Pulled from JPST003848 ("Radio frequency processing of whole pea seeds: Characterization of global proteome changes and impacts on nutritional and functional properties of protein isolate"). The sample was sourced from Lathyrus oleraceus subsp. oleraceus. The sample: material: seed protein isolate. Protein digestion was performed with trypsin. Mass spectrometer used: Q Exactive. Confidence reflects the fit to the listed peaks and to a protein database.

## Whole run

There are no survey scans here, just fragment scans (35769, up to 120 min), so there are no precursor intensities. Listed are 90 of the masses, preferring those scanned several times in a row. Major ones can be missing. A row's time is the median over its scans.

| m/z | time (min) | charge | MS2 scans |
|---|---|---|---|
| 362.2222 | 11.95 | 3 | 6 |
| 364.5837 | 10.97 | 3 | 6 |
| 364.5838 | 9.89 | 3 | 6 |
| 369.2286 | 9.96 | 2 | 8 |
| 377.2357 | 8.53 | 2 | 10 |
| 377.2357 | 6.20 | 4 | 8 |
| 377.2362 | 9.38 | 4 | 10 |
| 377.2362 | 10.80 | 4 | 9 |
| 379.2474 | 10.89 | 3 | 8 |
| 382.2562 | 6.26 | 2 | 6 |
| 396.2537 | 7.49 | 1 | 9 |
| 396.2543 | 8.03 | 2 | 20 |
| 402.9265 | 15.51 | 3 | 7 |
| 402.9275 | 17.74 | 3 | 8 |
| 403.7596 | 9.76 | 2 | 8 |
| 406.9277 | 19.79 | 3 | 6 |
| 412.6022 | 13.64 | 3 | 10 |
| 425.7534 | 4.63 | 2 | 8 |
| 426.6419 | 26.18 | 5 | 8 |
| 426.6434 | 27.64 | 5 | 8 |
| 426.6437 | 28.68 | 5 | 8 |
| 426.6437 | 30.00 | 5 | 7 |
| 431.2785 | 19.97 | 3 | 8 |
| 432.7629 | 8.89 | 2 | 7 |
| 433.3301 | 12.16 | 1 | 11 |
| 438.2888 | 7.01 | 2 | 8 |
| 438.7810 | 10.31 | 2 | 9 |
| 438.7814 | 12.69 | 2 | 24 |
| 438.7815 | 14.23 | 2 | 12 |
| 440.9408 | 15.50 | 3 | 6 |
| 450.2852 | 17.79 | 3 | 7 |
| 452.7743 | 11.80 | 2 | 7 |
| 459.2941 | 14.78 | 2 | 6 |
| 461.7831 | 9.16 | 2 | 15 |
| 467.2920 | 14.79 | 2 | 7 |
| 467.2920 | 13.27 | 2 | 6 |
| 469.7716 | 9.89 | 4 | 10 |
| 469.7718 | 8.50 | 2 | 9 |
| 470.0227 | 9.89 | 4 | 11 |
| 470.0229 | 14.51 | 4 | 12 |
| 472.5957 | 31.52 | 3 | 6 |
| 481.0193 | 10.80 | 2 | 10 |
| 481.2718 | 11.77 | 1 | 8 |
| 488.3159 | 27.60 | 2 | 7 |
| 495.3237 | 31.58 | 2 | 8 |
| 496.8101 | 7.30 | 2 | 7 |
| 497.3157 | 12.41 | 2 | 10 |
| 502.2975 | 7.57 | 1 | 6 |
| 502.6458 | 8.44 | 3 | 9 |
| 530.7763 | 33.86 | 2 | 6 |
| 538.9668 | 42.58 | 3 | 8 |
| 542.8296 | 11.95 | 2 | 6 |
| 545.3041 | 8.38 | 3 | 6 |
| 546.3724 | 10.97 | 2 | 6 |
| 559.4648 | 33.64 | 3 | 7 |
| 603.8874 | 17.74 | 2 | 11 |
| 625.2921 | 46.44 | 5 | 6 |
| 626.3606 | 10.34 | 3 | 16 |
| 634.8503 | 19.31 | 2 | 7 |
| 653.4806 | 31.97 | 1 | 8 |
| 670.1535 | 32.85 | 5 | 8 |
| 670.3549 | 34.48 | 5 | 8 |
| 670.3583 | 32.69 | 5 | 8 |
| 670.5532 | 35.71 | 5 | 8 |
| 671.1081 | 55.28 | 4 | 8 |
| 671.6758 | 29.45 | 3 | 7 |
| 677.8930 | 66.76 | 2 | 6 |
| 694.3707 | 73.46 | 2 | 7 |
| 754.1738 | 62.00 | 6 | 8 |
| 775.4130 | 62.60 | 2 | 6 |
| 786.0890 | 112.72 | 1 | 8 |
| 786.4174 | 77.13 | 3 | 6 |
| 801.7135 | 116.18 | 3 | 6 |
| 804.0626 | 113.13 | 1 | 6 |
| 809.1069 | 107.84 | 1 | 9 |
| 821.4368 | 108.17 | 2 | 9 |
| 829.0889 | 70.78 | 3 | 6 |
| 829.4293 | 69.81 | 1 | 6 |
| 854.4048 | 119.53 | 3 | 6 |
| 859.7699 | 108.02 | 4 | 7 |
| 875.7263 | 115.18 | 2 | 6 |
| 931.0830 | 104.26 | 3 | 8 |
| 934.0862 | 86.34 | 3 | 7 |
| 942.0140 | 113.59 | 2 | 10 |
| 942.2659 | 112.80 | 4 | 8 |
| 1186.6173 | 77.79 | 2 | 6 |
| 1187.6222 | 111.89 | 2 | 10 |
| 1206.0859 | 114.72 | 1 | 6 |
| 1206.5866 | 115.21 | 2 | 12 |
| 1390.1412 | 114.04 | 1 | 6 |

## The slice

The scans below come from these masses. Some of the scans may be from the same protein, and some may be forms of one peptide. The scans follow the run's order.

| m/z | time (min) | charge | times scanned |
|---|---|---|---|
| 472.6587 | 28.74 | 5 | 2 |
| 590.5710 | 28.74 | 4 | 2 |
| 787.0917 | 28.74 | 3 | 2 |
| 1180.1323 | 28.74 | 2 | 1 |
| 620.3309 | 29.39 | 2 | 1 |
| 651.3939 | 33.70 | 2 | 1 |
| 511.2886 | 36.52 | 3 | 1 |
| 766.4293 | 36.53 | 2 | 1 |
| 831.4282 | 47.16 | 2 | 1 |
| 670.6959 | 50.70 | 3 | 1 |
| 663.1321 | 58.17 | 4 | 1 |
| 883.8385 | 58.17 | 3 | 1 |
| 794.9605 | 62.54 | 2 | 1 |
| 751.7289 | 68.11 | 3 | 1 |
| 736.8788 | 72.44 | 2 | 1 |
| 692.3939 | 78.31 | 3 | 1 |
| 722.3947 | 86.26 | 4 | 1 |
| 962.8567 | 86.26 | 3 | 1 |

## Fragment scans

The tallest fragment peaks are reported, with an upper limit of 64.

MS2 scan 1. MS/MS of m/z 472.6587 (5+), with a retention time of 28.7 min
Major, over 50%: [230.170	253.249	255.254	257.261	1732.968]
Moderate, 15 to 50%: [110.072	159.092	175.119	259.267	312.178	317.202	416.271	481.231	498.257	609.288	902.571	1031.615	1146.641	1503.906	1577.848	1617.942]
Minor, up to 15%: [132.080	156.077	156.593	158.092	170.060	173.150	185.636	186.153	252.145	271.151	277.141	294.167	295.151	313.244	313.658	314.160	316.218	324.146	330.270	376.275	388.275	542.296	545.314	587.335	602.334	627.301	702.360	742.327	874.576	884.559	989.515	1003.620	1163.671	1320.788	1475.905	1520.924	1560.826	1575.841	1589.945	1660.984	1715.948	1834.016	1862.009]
Sequence: (+229.16)-SVEK(+229.16)EDK(+229.16)NDEWHR
Confidence in the match: 0.99
Source protein: 18.1 kDa class I heat shock protein (HSP18.1, P19243)
Peaks accounted for: 230.17: intact tag, 1732.97: b9, 1146.64: b6, 312.18: y2, 175.12: y1, 902.57: b4, 159.09: W immonium, 498.26: y3, 416.27: b2, 110.07: H immonium, 317.20: b1, 1617.94: b8, 1503.91: b7, 481.23: y3-NH3, 609.29: y4-H2O, 1031.62: b5, 1475.91: a7, 1715.95: b9-NH3, 545.31: b3, 874.58: a4, 1589.95: a8, 627.30: y4, 388.28: a2, 1862.01: b10, 295.15: y2-NH3, 324.15: internal WH, 587.34: internal DK(+229.16)N, 156.59: y2 2+, 884.56: b4-H2O, 602.33: internal K(+229.16)ED, 158.09: y1-NH3, 1003.62: a5, 294.17: y2-H2O, 1834.02: a10, 742.33: y5, 702.36: internal DK(+229.16)ND

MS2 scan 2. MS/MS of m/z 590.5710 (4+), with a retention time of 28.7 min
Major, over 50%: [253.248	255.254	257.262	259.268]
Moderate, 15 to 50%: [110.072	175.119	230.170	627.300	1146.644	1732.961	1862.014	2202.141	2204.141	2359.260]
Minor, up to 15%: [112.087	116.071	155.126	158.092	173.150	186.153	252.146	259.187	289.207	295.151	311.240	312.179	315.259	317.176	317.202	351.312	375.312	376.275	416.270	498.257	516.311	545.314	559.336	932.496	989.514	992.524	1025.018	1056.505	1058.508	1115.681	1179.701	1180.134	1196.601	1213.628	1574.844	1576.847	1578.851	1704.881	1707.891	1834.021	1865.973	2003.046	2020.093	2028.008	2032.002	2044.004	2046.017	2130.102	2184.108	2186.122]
Same neutral mass as scan 1, at another charge and at about the same time. The peaks in common include that scan's b3, b6, b9, b10, y1, y2, y3 and y4.
Sequence: (+229.16)-SVEK(+229.16)EDK(+229.16)NDEWHR
Confidence in the match: 0.99
Source protein: 18.1 kDa class I heat shock protein (HSP18.1, P19243)
Peaks accounted for: 175.12: y1, 1732.96: b9, 230.17: intact tag, 2359.26: prec, 1862.01: b10, 110.07: H immonium, 627.30: y4, 1146.64: b6, 498.26: y3, 1213.63: y7, 317.20: b1, 1834.02: a10, 545.31: b3, 416.27: b2, 158.09: y1-NH3, 295.15: y2-NH3, 112.09: R-NH3 immonium, 312.18: y2, 1180.13: prec 2+, 289.21: a1, 516.31: b5 2+, 1196.60: y7-NH3

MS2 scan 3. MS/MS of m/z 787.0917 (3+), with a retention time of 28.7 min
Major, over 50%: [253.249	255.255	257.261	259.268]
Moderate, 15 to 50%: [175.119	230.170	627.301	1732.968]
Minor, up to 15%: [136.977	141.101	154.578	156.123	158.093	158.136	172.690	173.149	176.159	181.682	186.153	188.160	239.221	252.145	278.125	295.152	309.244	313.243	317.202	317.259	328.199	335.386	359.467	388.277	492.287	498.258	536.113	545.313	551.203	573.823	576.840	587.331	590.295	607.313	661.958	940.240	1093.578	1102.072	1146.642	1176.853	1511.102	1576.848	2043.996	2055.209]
Same neutral mass as scan 2, in a different charge state and at about the same time. Recurring here: that scan's b1, b3, b6, b9, y1, y3 and y4.
Sequence: (+229.16)-SVEK(+229.16)EDK(+229.16)NDEWHR
Confidence in the match: 0.99
Source protein: 18.1 kDa class I heat shock protein (HSP18.1, P19243)
Peaks accounted for: 230.17: intact tag, 175.12: y1, 627.30: y4, 1732.97: b9, 498.26: y3, 545.31: b3, 317.20: b1, 1146.64: b6, 295.15: y2-NH3, 607.31: y7 2+, 388.28: a2, 587.33: internal DK(+229.16)N, 573.82: b6 2+, 158.09: y1-NH3

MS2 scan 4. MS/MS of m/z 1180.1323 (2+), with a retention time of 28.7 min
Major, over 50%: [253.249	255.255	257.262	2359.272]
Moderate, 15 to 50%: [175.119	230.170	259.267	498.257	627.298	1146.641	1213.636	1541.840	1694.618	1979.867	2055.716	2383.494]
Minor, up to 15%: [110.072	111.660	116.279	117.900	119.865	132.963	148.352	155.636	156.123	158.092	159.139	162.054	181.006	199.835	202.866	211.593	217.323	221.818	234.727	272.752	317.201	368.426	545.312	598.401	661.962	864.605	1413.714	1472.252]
The same neutral mass as scan 3, in a different charge state and at about the same time. The peaks in common include scan 3's b1, b3, b6, y1, y3 and y4.
Sequence: (+229.16)-SVEK(+229.16)EDK(+229.16)NDEWHR
Confidence in the match: 0.99
Source protein: 18.1 kDa class I heat shock protein (HSP18.1, P19243)
Peaks accounted for: 2359.27: prec, 230.17: intact tag, 175.12: y1, 1146.64: b6, 627.30: y4, 498.26: y3, 1213.64: y7, 545.31: b3, 110.07: H immonium, 317.20: b1, 158.09: y1-NH3

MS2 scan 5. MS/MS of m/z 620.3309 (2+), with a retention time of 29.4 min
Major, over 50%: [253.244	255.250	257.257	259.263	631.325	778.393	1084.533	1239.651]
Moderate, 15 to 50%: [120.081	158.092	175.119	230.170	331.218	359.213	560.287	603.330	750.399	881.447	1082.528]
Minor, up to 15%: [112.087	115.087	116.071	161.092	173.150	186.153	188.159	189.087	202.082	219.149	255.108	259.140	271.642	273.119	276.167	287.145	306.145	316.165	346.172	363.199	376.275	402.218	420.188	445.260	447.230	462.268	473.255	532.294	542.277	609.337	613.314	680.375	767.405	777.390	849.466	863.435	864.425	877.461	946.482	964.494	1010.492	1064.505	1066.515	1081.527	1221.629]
Sequence: (+229.16)-ENSAFVSTR
Confidence in the match: 0.99
Source protein: a variant or close relative of 18.1 kDa class I heat shock protein (HSP18.1, P19243)
Peaks accounted for: 1239.65: prec, 631.33: b4, 778.39: b5, 230.17: intact tag, 175.12: y1, 120.08: F immonium, 560.29: b3, 881.45: y8, 359.21: b1, 750.40: a5, 158.09: y1-NH3, 331.22: a1, 603.33: a4, 877.46: b6, 273.12: internal NSA, 767.41: y7, 532.29: a3, 473.26: b2, 259.14: y2-NH3, 346.17: y3-NH3, 112.09: R-NH3 immonium, 363.20: y3, 680.38: y6, 609.34: y5, 542.28: b3-H2O, 964.49: b7, 276.17: y2, 946.48: b7-H2O, 462.27: y4, 420.19: internal NSAF, 849.47: a6, 864.43: y8-NH3, 306.15: internal SAF, 613.31: b4-H2O, 863.44: y8-H2O, 445.26: a2, 255.11: internal NSA-H2O

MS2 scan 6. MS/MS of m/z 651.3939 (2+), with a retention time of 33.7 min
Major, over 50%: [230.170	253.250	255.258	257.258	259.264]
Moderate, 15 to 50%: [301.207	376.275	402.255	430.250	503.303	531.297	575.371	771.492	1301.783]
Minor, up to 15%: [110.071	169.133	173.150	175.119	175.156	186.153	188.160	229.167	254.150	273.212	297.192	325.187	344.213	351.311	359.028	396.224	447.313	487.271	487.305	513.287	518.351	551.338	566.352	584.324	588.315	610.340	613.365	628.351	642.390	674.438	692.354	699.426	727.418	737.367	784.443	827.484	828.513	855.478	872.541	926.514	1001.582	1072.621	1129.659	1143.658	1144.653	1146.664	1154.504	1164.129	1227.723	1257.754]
Sequence: (+229.16)-AETPVGAAK(+229.16)
Confidence in the match: 0.99
Source protein: Phosphoribulokinase (KIW84_024088, A0A9D4YIG8)
Peaks accounted for: 230.17: intact tag, 1301.78: prec, 430.25: b2, 771.49: y6, 575.37: y4, 531.30: b3, 376.28: y1, 301.21: b1, 402.26: a2, 503.30: a3, 273.21: a1, 447.31: y2, 855.48: b7, 674.44: y5, 784.44: b6, 699.43: a5, 518.35: y3, 872.54: y7, 727.42: b5, 1001.58: y8, 325.19: internal PVGA, 926.51: b8, 254.15: internal PVG, 827.48: a7, 513.29: b3-H2O, 628.35: b4, 396.22: internal PVGAA, 642.39: prec-H2O 2+, 610.34: b4-H2O

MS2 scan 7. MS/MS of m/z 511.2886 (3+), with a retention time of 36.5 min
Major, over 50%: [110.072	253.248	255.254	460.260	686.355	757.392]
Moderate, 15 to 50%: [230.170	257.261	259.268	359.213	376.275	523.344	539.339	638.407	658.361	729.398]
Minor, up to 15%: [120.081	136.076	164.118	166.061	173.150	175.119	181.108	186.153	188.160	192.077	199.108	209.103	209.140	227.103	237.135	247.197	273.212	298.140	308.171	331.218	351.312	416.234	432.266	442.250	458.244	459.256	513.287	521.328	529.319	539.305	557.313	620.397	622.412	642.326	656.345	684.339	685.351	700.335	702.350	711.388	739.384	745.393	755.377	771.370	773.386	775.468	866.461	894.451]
Sequence: unassigned

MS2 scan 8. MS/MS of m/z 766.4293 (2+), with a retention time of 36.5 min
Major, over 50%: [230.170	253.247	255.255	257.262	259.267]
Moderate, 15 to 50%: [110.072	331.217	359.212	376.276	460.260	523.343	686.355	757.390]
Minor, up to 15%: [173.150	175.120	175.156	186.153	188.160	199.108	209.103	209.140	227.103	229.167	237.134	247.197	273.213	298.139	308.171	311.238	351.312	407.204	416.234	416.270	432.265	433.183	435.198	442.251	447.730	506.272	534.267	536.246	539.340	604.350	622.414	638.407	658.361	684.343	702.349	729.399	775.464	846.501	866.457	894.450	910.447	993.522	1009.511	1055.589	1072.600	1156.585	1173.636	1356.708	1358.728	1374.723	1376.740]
Sequence: (+229.16)-ETPEAH(+15.99)VFK(+229.16)
Confidence in the match: 0.35
Next best: another sequence or form 0.65
Source protein: 18.1 kDa class I heat shock protein (HSP18.1, P19243), if the peptide is right
Peaks accounted for: 230.17: intact tag, 359.21: b1, 460.26: b2, 376.28: y1, 757.39: b5, 110.07: H immonium, 686.36: b4, 331.22: a1, 523.34: y2, 432.27: a2, 1072.60: y7, 775.46: y4, 622.41: y3, 658.36: a4, 729.40: a5, 910.45: b6, 298.14: internal PEA, 846.50: y5, 1173.64: y8, 1156.59: b8, 1009.51: b7, 442.25: b2-H2O

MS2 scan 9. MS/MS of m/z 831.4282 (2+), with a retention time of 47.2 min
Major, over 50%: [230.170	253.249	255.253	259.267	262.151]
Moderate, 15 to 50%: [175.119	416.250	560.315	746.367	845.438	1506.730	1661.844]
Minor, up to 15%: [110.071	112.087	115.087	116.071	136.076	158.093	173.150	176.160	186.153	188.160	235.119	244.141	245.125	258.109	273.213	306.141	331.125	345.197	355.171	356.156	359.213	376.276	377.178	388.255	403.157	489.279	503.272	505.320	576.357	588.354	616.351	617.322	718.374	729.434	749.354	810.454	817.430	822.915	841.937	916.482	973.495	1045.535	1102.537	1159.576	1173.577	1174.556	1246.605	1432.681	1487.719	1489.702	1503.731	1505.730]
Sequence: (+229.16)-WSNEVQEAVQSR
Confidence in the match: 0.99
Source protein: Coatomer subunit gamma (KIW84_074296, A0A9D4ZWN5)
Peaks accounted for: 230.17: intact tag, 262.15: y2, 746.37: b4, 1661.84: prec, 175.12: y1, 845.44: b5, 560.32: y5, 416.25: b1, 1246.61: y11, 916.48: y8, 973.50: b6, 718.37: a4, 388.26: a1, 1102.54: b7, 1173.58: b8, 158.09: y1-NH3, 1159.58: y10, 245.13: y2-NH3, 1487.72: b11, 822.92: prec-NH3 2+, 331.13: internal SNE, 112.09: R-NH3 immonium, 489.28: y4, 1045.54: y9, 244.14: y2-H2O, 617.32: b3

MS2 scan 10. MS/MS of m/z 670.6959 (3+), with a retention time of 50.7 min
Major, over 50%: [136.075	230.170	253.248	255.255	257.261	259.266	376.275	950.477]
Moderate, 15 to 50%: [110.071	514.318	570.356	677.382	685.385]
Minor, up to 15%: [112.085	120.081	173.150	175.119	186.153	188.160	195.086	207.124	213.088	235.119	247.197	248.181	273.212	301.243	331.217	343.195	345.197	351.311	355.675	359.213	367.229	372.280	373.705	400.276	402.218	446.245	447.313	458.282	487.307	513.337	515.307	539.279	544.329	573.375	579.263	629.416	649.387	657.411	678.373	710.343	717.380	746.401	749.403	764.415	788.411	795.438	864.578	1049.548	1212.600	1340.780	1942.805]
Sequence: (+229.16)-GINYSADVYLN(+0.98)GHK(+229.16)
Confidence in the match: 0.90
Source protein: Lysosomal beta A mannosidase (KIW84_064049, A0A9D5A8K4)
Peaks accounted for: 230.17: intact tag, 950.48: b7, 376.28: y1, 136.08: Y immonium, 570.36: y3, 110.07: H immonium, 685.39: y4, 514.32: b3, 677.38: b4, 1049.55: b8, 400.28: b2, 649.39: a4, 343.20: y4 2+, 764.42: b5, 372.28: a2, 746.40: b5-H2O, 513.34: y2, 1212.60: b9

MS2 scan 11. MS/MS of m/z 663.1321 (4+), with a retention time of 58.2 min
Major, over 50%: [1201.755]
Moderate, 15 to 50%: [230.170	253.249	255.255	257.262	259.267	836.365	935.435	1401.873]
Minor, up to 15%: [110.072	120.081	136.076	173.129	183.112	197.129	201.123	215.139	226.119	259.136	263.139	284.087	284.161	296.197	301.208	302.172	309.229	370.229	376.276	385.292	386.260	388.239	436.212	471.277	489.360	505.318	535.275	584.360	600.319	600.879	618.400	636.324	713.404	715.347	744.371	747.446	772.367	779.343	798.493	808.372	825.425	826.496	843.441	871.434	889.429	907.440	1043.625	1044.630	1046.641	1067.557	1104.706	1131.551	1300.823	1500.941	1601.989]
Sequence: (+229.16)-ASM(+15.99)EN(+0.98)GVLTVTVPK(+229.16)EEIK(+229.16)
Confidence in the match: 0.98
Source protein: 18.1 kDa class I heat shock protein (HSP18.1, P19243)
Peaks accounted for: 1201.76: y6, 836.37: b6, 230.17: intact tag, 1401.87: y8, 935.44: b7, 376.28: y1, 772.37: b6-CH4SO, 1300.82: y7, 173.13: internal TV-CO, 1601.99: y10, 1500.94: y9, 715.35: b5-CH4SO, 489.36: y2, 535.28: b3, 871.43: b7-CH4SO, 284.16: internal TVT-H2O, 907.44: a7, 201.12: internal TV, 388.24: b2, 713.40: internal PK(+229.16)EE, 779.34: b5, 600.32: b4-CH4SO, 1104.71: y5, 747.45: y4, 215.14: internal LT, 301.21: b1, 197.13: internal VP, 618.40: y3, 183.11: internal TV-H2O, 1131.55: b9-H2O, 808.37: a6, 302.17: internal TVT, 471.28: b3-CH4SO, 370.23: b2-H2O, 584.36: internal PK(+229.16)E

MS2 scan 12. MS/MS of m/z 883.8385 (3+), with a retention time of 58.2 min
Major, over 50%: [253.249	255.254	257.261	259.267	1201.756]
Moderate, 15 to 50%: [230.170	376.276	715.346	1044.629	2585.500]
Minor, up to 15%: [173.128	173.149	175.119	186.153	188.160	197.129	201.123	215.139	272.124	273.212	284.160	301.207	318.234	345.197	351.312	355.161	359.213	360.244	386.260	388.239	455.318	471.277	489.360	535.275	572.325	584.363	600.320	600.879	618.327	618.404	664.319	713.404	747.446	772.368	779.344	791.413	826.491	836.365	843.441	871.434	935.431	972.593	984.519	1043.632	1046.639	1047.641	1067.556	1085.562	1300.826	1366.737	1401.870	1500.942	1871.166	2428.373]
Same neutral mass as scan 11, in a different charge state and at about the same time. The peaks in common include scan 11's y1, y2, y3, y4, y6, y7, y8 and y9.
Sequence: (+229.16)-ASM(+15.99)EN(+0.98)GVLTVTVPK(+229.16)EEIK(+229.16)
Confidence in the match: 0.99
Source protein: 18.1 kDa class I heat shock protein (HSP18.1, P19243)
Peaks accounted for: 1201.76: y6, 230.17: intact tag, 715.35: b5-CH4SO, 376.28: y1, 871.43: b7-CH4SO, 1300.83: y7, 772.37: b6-CH4SO, 301.21: b1, 713.40: internal PK(+229.16)EE, 600.32: b4-CH4SO, 388.24: b2, 935.43: b7, 836.37: b6, 489.36: y2, 273.21: a1, 360.24: a2, 779.34: b5, 984.52: b8-CH4SO, 1871.17: y13, 1401.87: y8, 618.40: y3, 747.45: y4, 826.49: internal PK(+229.16)EEI, 1085.56: b9-CH4SO, 471.28: b3-CH4SO, 1500.94: y9, 535.28: b3, 584.36: internal PK(+229.16)E, 272.12: internal N(+0.98)GV, 664.32: b4

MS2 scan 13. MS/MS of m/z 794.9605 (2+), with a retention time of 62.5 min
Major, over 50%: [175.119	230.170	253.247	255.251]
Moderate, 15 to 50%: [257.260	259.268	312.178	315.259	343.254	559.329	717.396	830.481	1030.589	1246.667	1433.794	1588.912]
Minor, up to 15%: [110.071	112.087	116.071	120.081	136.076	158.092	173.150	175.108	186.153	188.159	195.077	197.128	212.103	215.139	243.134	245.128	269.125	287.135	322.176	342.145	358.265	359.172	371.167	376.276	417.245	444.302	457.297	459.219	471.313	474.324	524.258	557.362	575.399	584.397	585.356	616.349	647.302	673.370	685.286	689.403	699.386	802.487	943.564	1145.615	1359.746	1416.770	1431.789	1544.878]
Sequence: (+229.16)-ITDGTLLTQIER
Confidence in the match: 0.99
Source protein: Coatomer subunit gamma (KIW84_074296, A0A9D4ZWN5)
Peaks accounted for: 230.17: intact tag, 175.12: y1, 1030.59: y9, 1588.91: prec, 830.48: b6, 717.40: b5, 343.25: b1, 315.26: a1, 1246.67: y11, 559.33: b3, 158.09: y1-NH3, 943.56: b7, 616.35: b4, 444.30: b2, 699.39: b5-H2O, 112.09: R-NH3 immonium, 1145.62: y10, 287.14: y2-NH3, 417.25: y3, 802.49: a6, 689.40: a5

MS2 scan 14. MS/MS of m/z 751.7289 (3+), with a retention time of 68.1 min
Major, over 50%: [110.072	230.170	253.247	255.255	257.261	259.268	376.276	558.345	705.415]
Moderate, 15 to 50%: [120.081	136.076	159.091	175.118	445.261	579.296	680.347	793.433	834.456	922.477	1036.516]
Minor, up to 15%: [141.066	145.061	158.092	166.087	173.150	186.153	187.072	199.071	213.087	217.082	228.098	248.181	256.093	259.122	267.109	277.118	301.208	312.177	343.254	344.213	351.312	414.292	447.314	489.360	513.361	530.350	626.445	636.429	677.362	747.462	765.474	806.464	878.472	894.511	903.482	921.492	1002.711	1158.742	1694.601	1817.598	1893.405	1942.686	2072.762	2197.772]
Sequence: (+229.16)-SFDTLENWHEEFLK(+229.16)
Confidence in the match: 0.99
Source protein: Ras-related protein Rab7 (KIW84_012627, A0A9D5BI06)
Peaks accounted for: 230.17: intact tag, 110.07: H immonium, 376.28: y1, 120.08: F immonium, 922.48: b6, 159.09: W immonium, 579.30: b3, 793.43: b5, 680.35: b4, 1036.52: b7, 636.43: y3, 765.47: y4, 489.36: y2, 894.51: y5, 747.46: y4-H2O

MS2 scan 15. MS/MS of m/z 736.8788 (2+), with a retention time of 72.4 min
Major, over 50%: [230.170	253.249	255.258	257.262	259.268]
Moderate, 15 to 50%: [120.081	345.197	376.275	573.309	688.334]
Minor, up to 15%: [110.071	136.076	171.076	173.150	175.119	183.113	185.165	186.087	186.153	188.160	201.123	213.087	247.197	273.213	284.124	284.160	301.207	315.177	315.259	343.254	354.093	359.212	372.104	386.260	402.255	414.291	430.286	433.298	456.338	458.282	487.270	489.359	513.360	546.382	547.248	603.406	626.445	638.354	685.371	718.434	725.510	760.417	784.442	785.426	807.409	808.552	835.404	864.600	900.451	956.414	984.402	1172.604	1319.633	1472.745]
Sequence: [+229.1629]-DLDDFC[+45.9877]LK[+229.1629]
Confidence in the match: 0.90
Source protein: Lysosomal beta A mannosidase (KIW84_064049, A0A9D5A8K4)
Peaks accounted for: 230.17: intact tag, 376.28: y1, 688.33: b4, 345.20: b1, 573.31: b3, 120.08: F immonium, 1472.75: prec, 785.43: y4, 458.28: b2, 984.40: b6, 807.41: a5, 430.29: a2, 835.40: b5, 489.36: y2, 638.35: y3, 900.45: y5

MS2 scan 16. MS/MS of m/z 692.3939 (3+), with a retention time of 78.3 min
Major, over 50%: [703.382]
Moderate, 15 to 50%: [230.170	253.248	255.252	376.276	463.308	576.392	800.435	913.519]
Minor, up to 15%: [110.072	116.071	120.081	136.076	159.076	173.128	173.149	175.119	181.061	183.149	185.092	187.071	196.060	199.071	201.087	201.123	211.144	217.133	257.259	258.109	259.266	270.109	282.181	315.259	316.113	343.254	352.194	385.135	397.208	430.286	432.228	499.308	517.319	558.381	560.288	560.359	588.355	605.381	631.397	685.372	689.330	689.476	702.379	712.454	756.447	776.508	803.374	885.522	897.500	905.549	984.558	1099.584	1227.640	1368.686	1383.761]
Sequence: (+229.16)-LSSADPIADAESIISK(+229.16)
Confidence in the match: 0.99
Source protein: PCI domain-containing protein (KIW84_060041, A0A9D4W097)
Peaks accounted for: 703.38: b5, 800.44: b6, 463.31: y2, 576.39: y3, 376.28: y1, 913.52: b7, 230.17: intact tag, 588.36: b4, 397.21: internal ADPI, 984.56: b8, 1099.58: b9, 776.51: y5, 183.15: internal PI-CO, 343.25: b1, 885.52: a7, 517.32: b3, 187.07: internal AD, 689.48: y4, 685.37: b5-H2O, 430.29: b2, 201.09: internal AE, 211.14: internal PI, 159.08: internal SA, 315.26: a1, 1368.69: b12-H2O, 560.36: a4, 905.55: y6, 258.11: internal ADA, 173.13: internal SI-CO, 282.18: internal PIA, 201.12: internal SI, 316.11: internal DAE, 499.31: b3-H2O, 558.38: y3-H2O

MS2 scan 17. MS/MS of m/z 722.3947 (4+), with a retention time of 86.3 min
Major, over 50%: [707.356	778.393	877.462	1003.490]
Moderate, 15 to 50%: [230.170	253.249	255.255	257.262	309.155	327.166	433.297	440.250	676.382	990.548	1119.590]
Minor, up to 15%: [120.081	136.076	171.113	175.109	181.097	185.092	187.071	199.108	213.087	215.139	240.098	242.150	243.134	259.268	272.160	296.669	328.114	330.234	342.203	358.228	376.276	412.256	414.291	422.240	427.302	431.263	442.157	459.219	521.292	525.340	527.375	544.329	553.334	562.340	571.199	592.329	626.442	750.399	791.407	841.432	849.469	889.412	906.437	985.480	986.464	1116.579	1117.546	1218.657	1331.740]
Sequence: (+229.16)-QYADAVIEVLPTQLIPDDNEGK(+229.16)
Confidence in the match: 0.99
Source protein: Phosphoribulokinase (KIW84_024088, A0A9D4YIG8)
Peaks accounted for: 877.46: b6, 778.39: b5, 1003.49: y7, 707.36: b4, 433.30: y2, 327.17: internal PTQ, 1119.59: b8, 990.55: b7, 440.25: internal LPTQ, 309.16: internal PTQ-H2O, 230.17: intact tag, 676.38: y4, 243.13: internal IE, 986.46: y7-NH3, 376.28: y1, 1218.66: b9, 358.23: b1, 562.34: y3, 791.41: y5, 521.29: b2, 906.44: y6, 136.08: Y immonium, 181.10: internal PT-H2O, 592.33: b3, 213.09: internal PD, 849.47: a6, 328.11: internal PDD, 342.20: internal VIE, 185.09: internal PD-CO, 553.33: internal PTQLI, 199.11: internal PT, 242.15: internal QL, 171.11: internal AV, 1331.74: b10, 1116.58: y8, 985.48: y7-H2O, 544.33: y3-H2O, 442.16: internal PDDN, 889.41: y6-NH3, 215.14: internal IE-CO, 330.23: a1, 750.40: a5, 187.07: internal AD, 571.20: internal PDDNE

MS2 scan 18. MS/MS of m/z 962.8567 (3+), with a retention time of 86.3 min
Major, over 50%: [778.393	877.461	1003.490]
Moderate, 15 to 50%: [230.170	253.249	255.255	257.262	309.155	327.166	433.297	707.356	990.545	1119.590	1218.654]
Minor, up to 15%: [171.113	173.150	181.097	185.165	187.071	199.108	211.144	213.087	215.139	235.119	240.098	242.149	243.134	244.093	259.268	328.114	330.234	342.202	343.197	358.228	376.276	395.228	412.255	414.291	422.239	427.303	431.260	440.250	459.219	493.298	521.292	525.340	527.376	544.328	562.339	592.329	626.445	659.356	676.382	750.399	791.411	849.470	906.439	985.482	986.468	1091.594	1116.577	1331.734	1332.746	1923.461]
The same neutral mass as scan 17, at another charge and at about the same time. Shared peaks include that scan's y1, y2, y3, y4, y5, y6, y7 and y8.
Sequence: (+229.16)-QYADAVIEVLPTQLIPDDNEGK(+229.16)
Confidence in the match: 0.99
Source protein: Phosphoribulokinase (KIW84_024088, A0A9D4YIG8)
Peaks accounted for: 877.46: b6, 778.39: b5, 1003.49: y7, 707.36: b4, 1119.59: b8, 990.55: b7, 327.17: internal PTQ, 433.30: y2, 309.16: internal PTQ-H2O, 230.17: intact tag, 1218.65: b9, 440.25: internal LPTQ, 676.38: y4, 791.41: y5, 243.13: internal IE, 358.23: b1, 521.29: b2, 1116.58: y8, 376.28: y1, 849.47: a6, 181.10: internal PT-H2O, 592.33: b3, 562.34: y3, 1332.75: b10 13C, 906.44: y6, 199.11: internal PT, 1331.73: b10, 171.11: internal AV, 986.47: y7-NH3, 750.40: a5, 242.15: internal QL, 985.48: y7-H2O, 328.11: internal PDD, 342.20: internal VIE, 1091.59: a8, 213.09: internal PD, 330.23: a1, 187.07: internal AD, 211.14: internal LP, 244.09: internal NE, 544.33: y3-H2O, 493.30: a2, 659.36: y4-NH3, 343.20: internal TQL, 215.14: internal IE-CO

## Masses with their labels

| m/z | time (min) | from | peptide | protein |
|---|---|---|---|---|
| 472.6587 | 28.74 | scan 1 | (+229.16)-SVEK(+229.16)EDK(+229.16)NDEWHR | HSP18.1 |
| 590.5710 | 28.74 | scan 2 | (+229.16)-SVEK(+229.16)EDK(+229.16)NDEWHR | HSP18.1 |
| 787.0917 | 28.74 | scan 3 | (+229.16)-SVEK(+229.16)EDK(+229.16)NDEWHR | HSP18.1 |
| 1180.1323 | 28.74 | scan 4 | (+229.16)-SVEK(+229.16)EDK(+229.16)NDEWHR | HSP18.1 |
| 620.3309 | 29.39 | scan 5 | (+229.16)-ENSAFVSTR | a variant or close relative of HSP18.1 |
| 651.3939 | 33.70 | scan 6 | (+229.16)-AETPVGAAK(+229.16) | Phosphoribulokinase (A0A9D4YIG8) |
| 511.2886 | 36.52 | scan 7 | unlabelled | - |
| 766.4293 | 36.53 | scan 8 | (+229.16)-ETPEAH(+15.99)VFK(+229.16) (only a guess) | HSP18.1, if the peptide is right |
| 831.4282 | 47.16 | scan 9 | (+229.16)-WSNEVQEAVQSR | Coatomer subunit gamma (A0A9D4ZWN5) |
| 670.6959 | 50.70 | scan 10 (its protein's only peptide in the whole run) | (+229.16)-GINYSADVYLN(+0.98)GHK(+229.16) | Lysosomal beta A mannosidase (A0A9D5A8K4) (rests on one peptide) |
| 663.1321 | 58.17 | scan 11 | (+229.16)-ASM(+15.99)EN(+0.98)GVLTVTVPK(+229.16)EEIK(+229.16) | HSP18.1 |
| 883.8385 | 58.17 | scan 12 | (+229.16)-ASM(+15.99)EN(+0.98)GVLTVTVPK(+229.16)EEIK(+229.16) | HSP18.1 |
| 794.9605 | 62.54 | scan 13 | (+229.16)-ITDGTLLTQIER | Coatomer subunit gamma (A0A9D4ZWN5) |
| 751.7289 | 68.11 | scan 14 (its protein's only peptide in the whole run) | (+229.16)-SFDTLENWHEEFLK(+229.16) | Ras-related protein Rab7 (A0A9D5BI06) (rests on one peptide) |
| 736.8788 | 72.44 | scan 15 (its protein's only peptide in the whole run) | [+229.1629]-DLDDFC[+45.9877]LK[+229.1629] | Lysosomal beta A mannosidase (A0A9D5A8K4) (rests on one peptide) |
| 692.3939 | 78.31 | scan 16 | (+229.16)-LSSADPIADAESIISK(+229.16) | PCI domain-containing protein (A0A9D4W097) |
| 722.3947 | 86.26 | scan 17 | (+229.16)-QYADAVIEVLPTQLIPDDNEGK(+229.16) | Phosphoribulokinase (A0A9D4YIG8) |
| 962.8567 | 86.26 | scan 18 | (+229.16)-QYADAVIEVLPTQLIPDDNEGK(+229.16) | Phosphoribulokinase (A0A9D4YIG8) |

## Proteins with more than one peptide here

- Scans 1, 2, 3, 4, 5, 11 and 12: 3 peptides of 18.1 kDa class I heat shock protein (HSP18.1, P19243) or of its close relatives. Scan 8 may belong here too.
- Scans 6, 17 and 18: 2 peptides of Phosphoribulokinase (KIW84_024088, A0A9D4YIG8). These scans cover residues 250-271 and 401-409 of its 410 residues.
- Scans 9 and 13: 2 peptides of Coatomer subunit gamma (KIW84_074296, A0A9D4ZWN5). These scans cover residues 133-144 and 179-190 of its 884 residues.
- Scans 10 and 15: 2 peptides of Lysosomal beta A mannosidase (KIW84_064049, A0A9D5A8K4). These scans cover residues 108-121 and 622-629 of its 972 residues.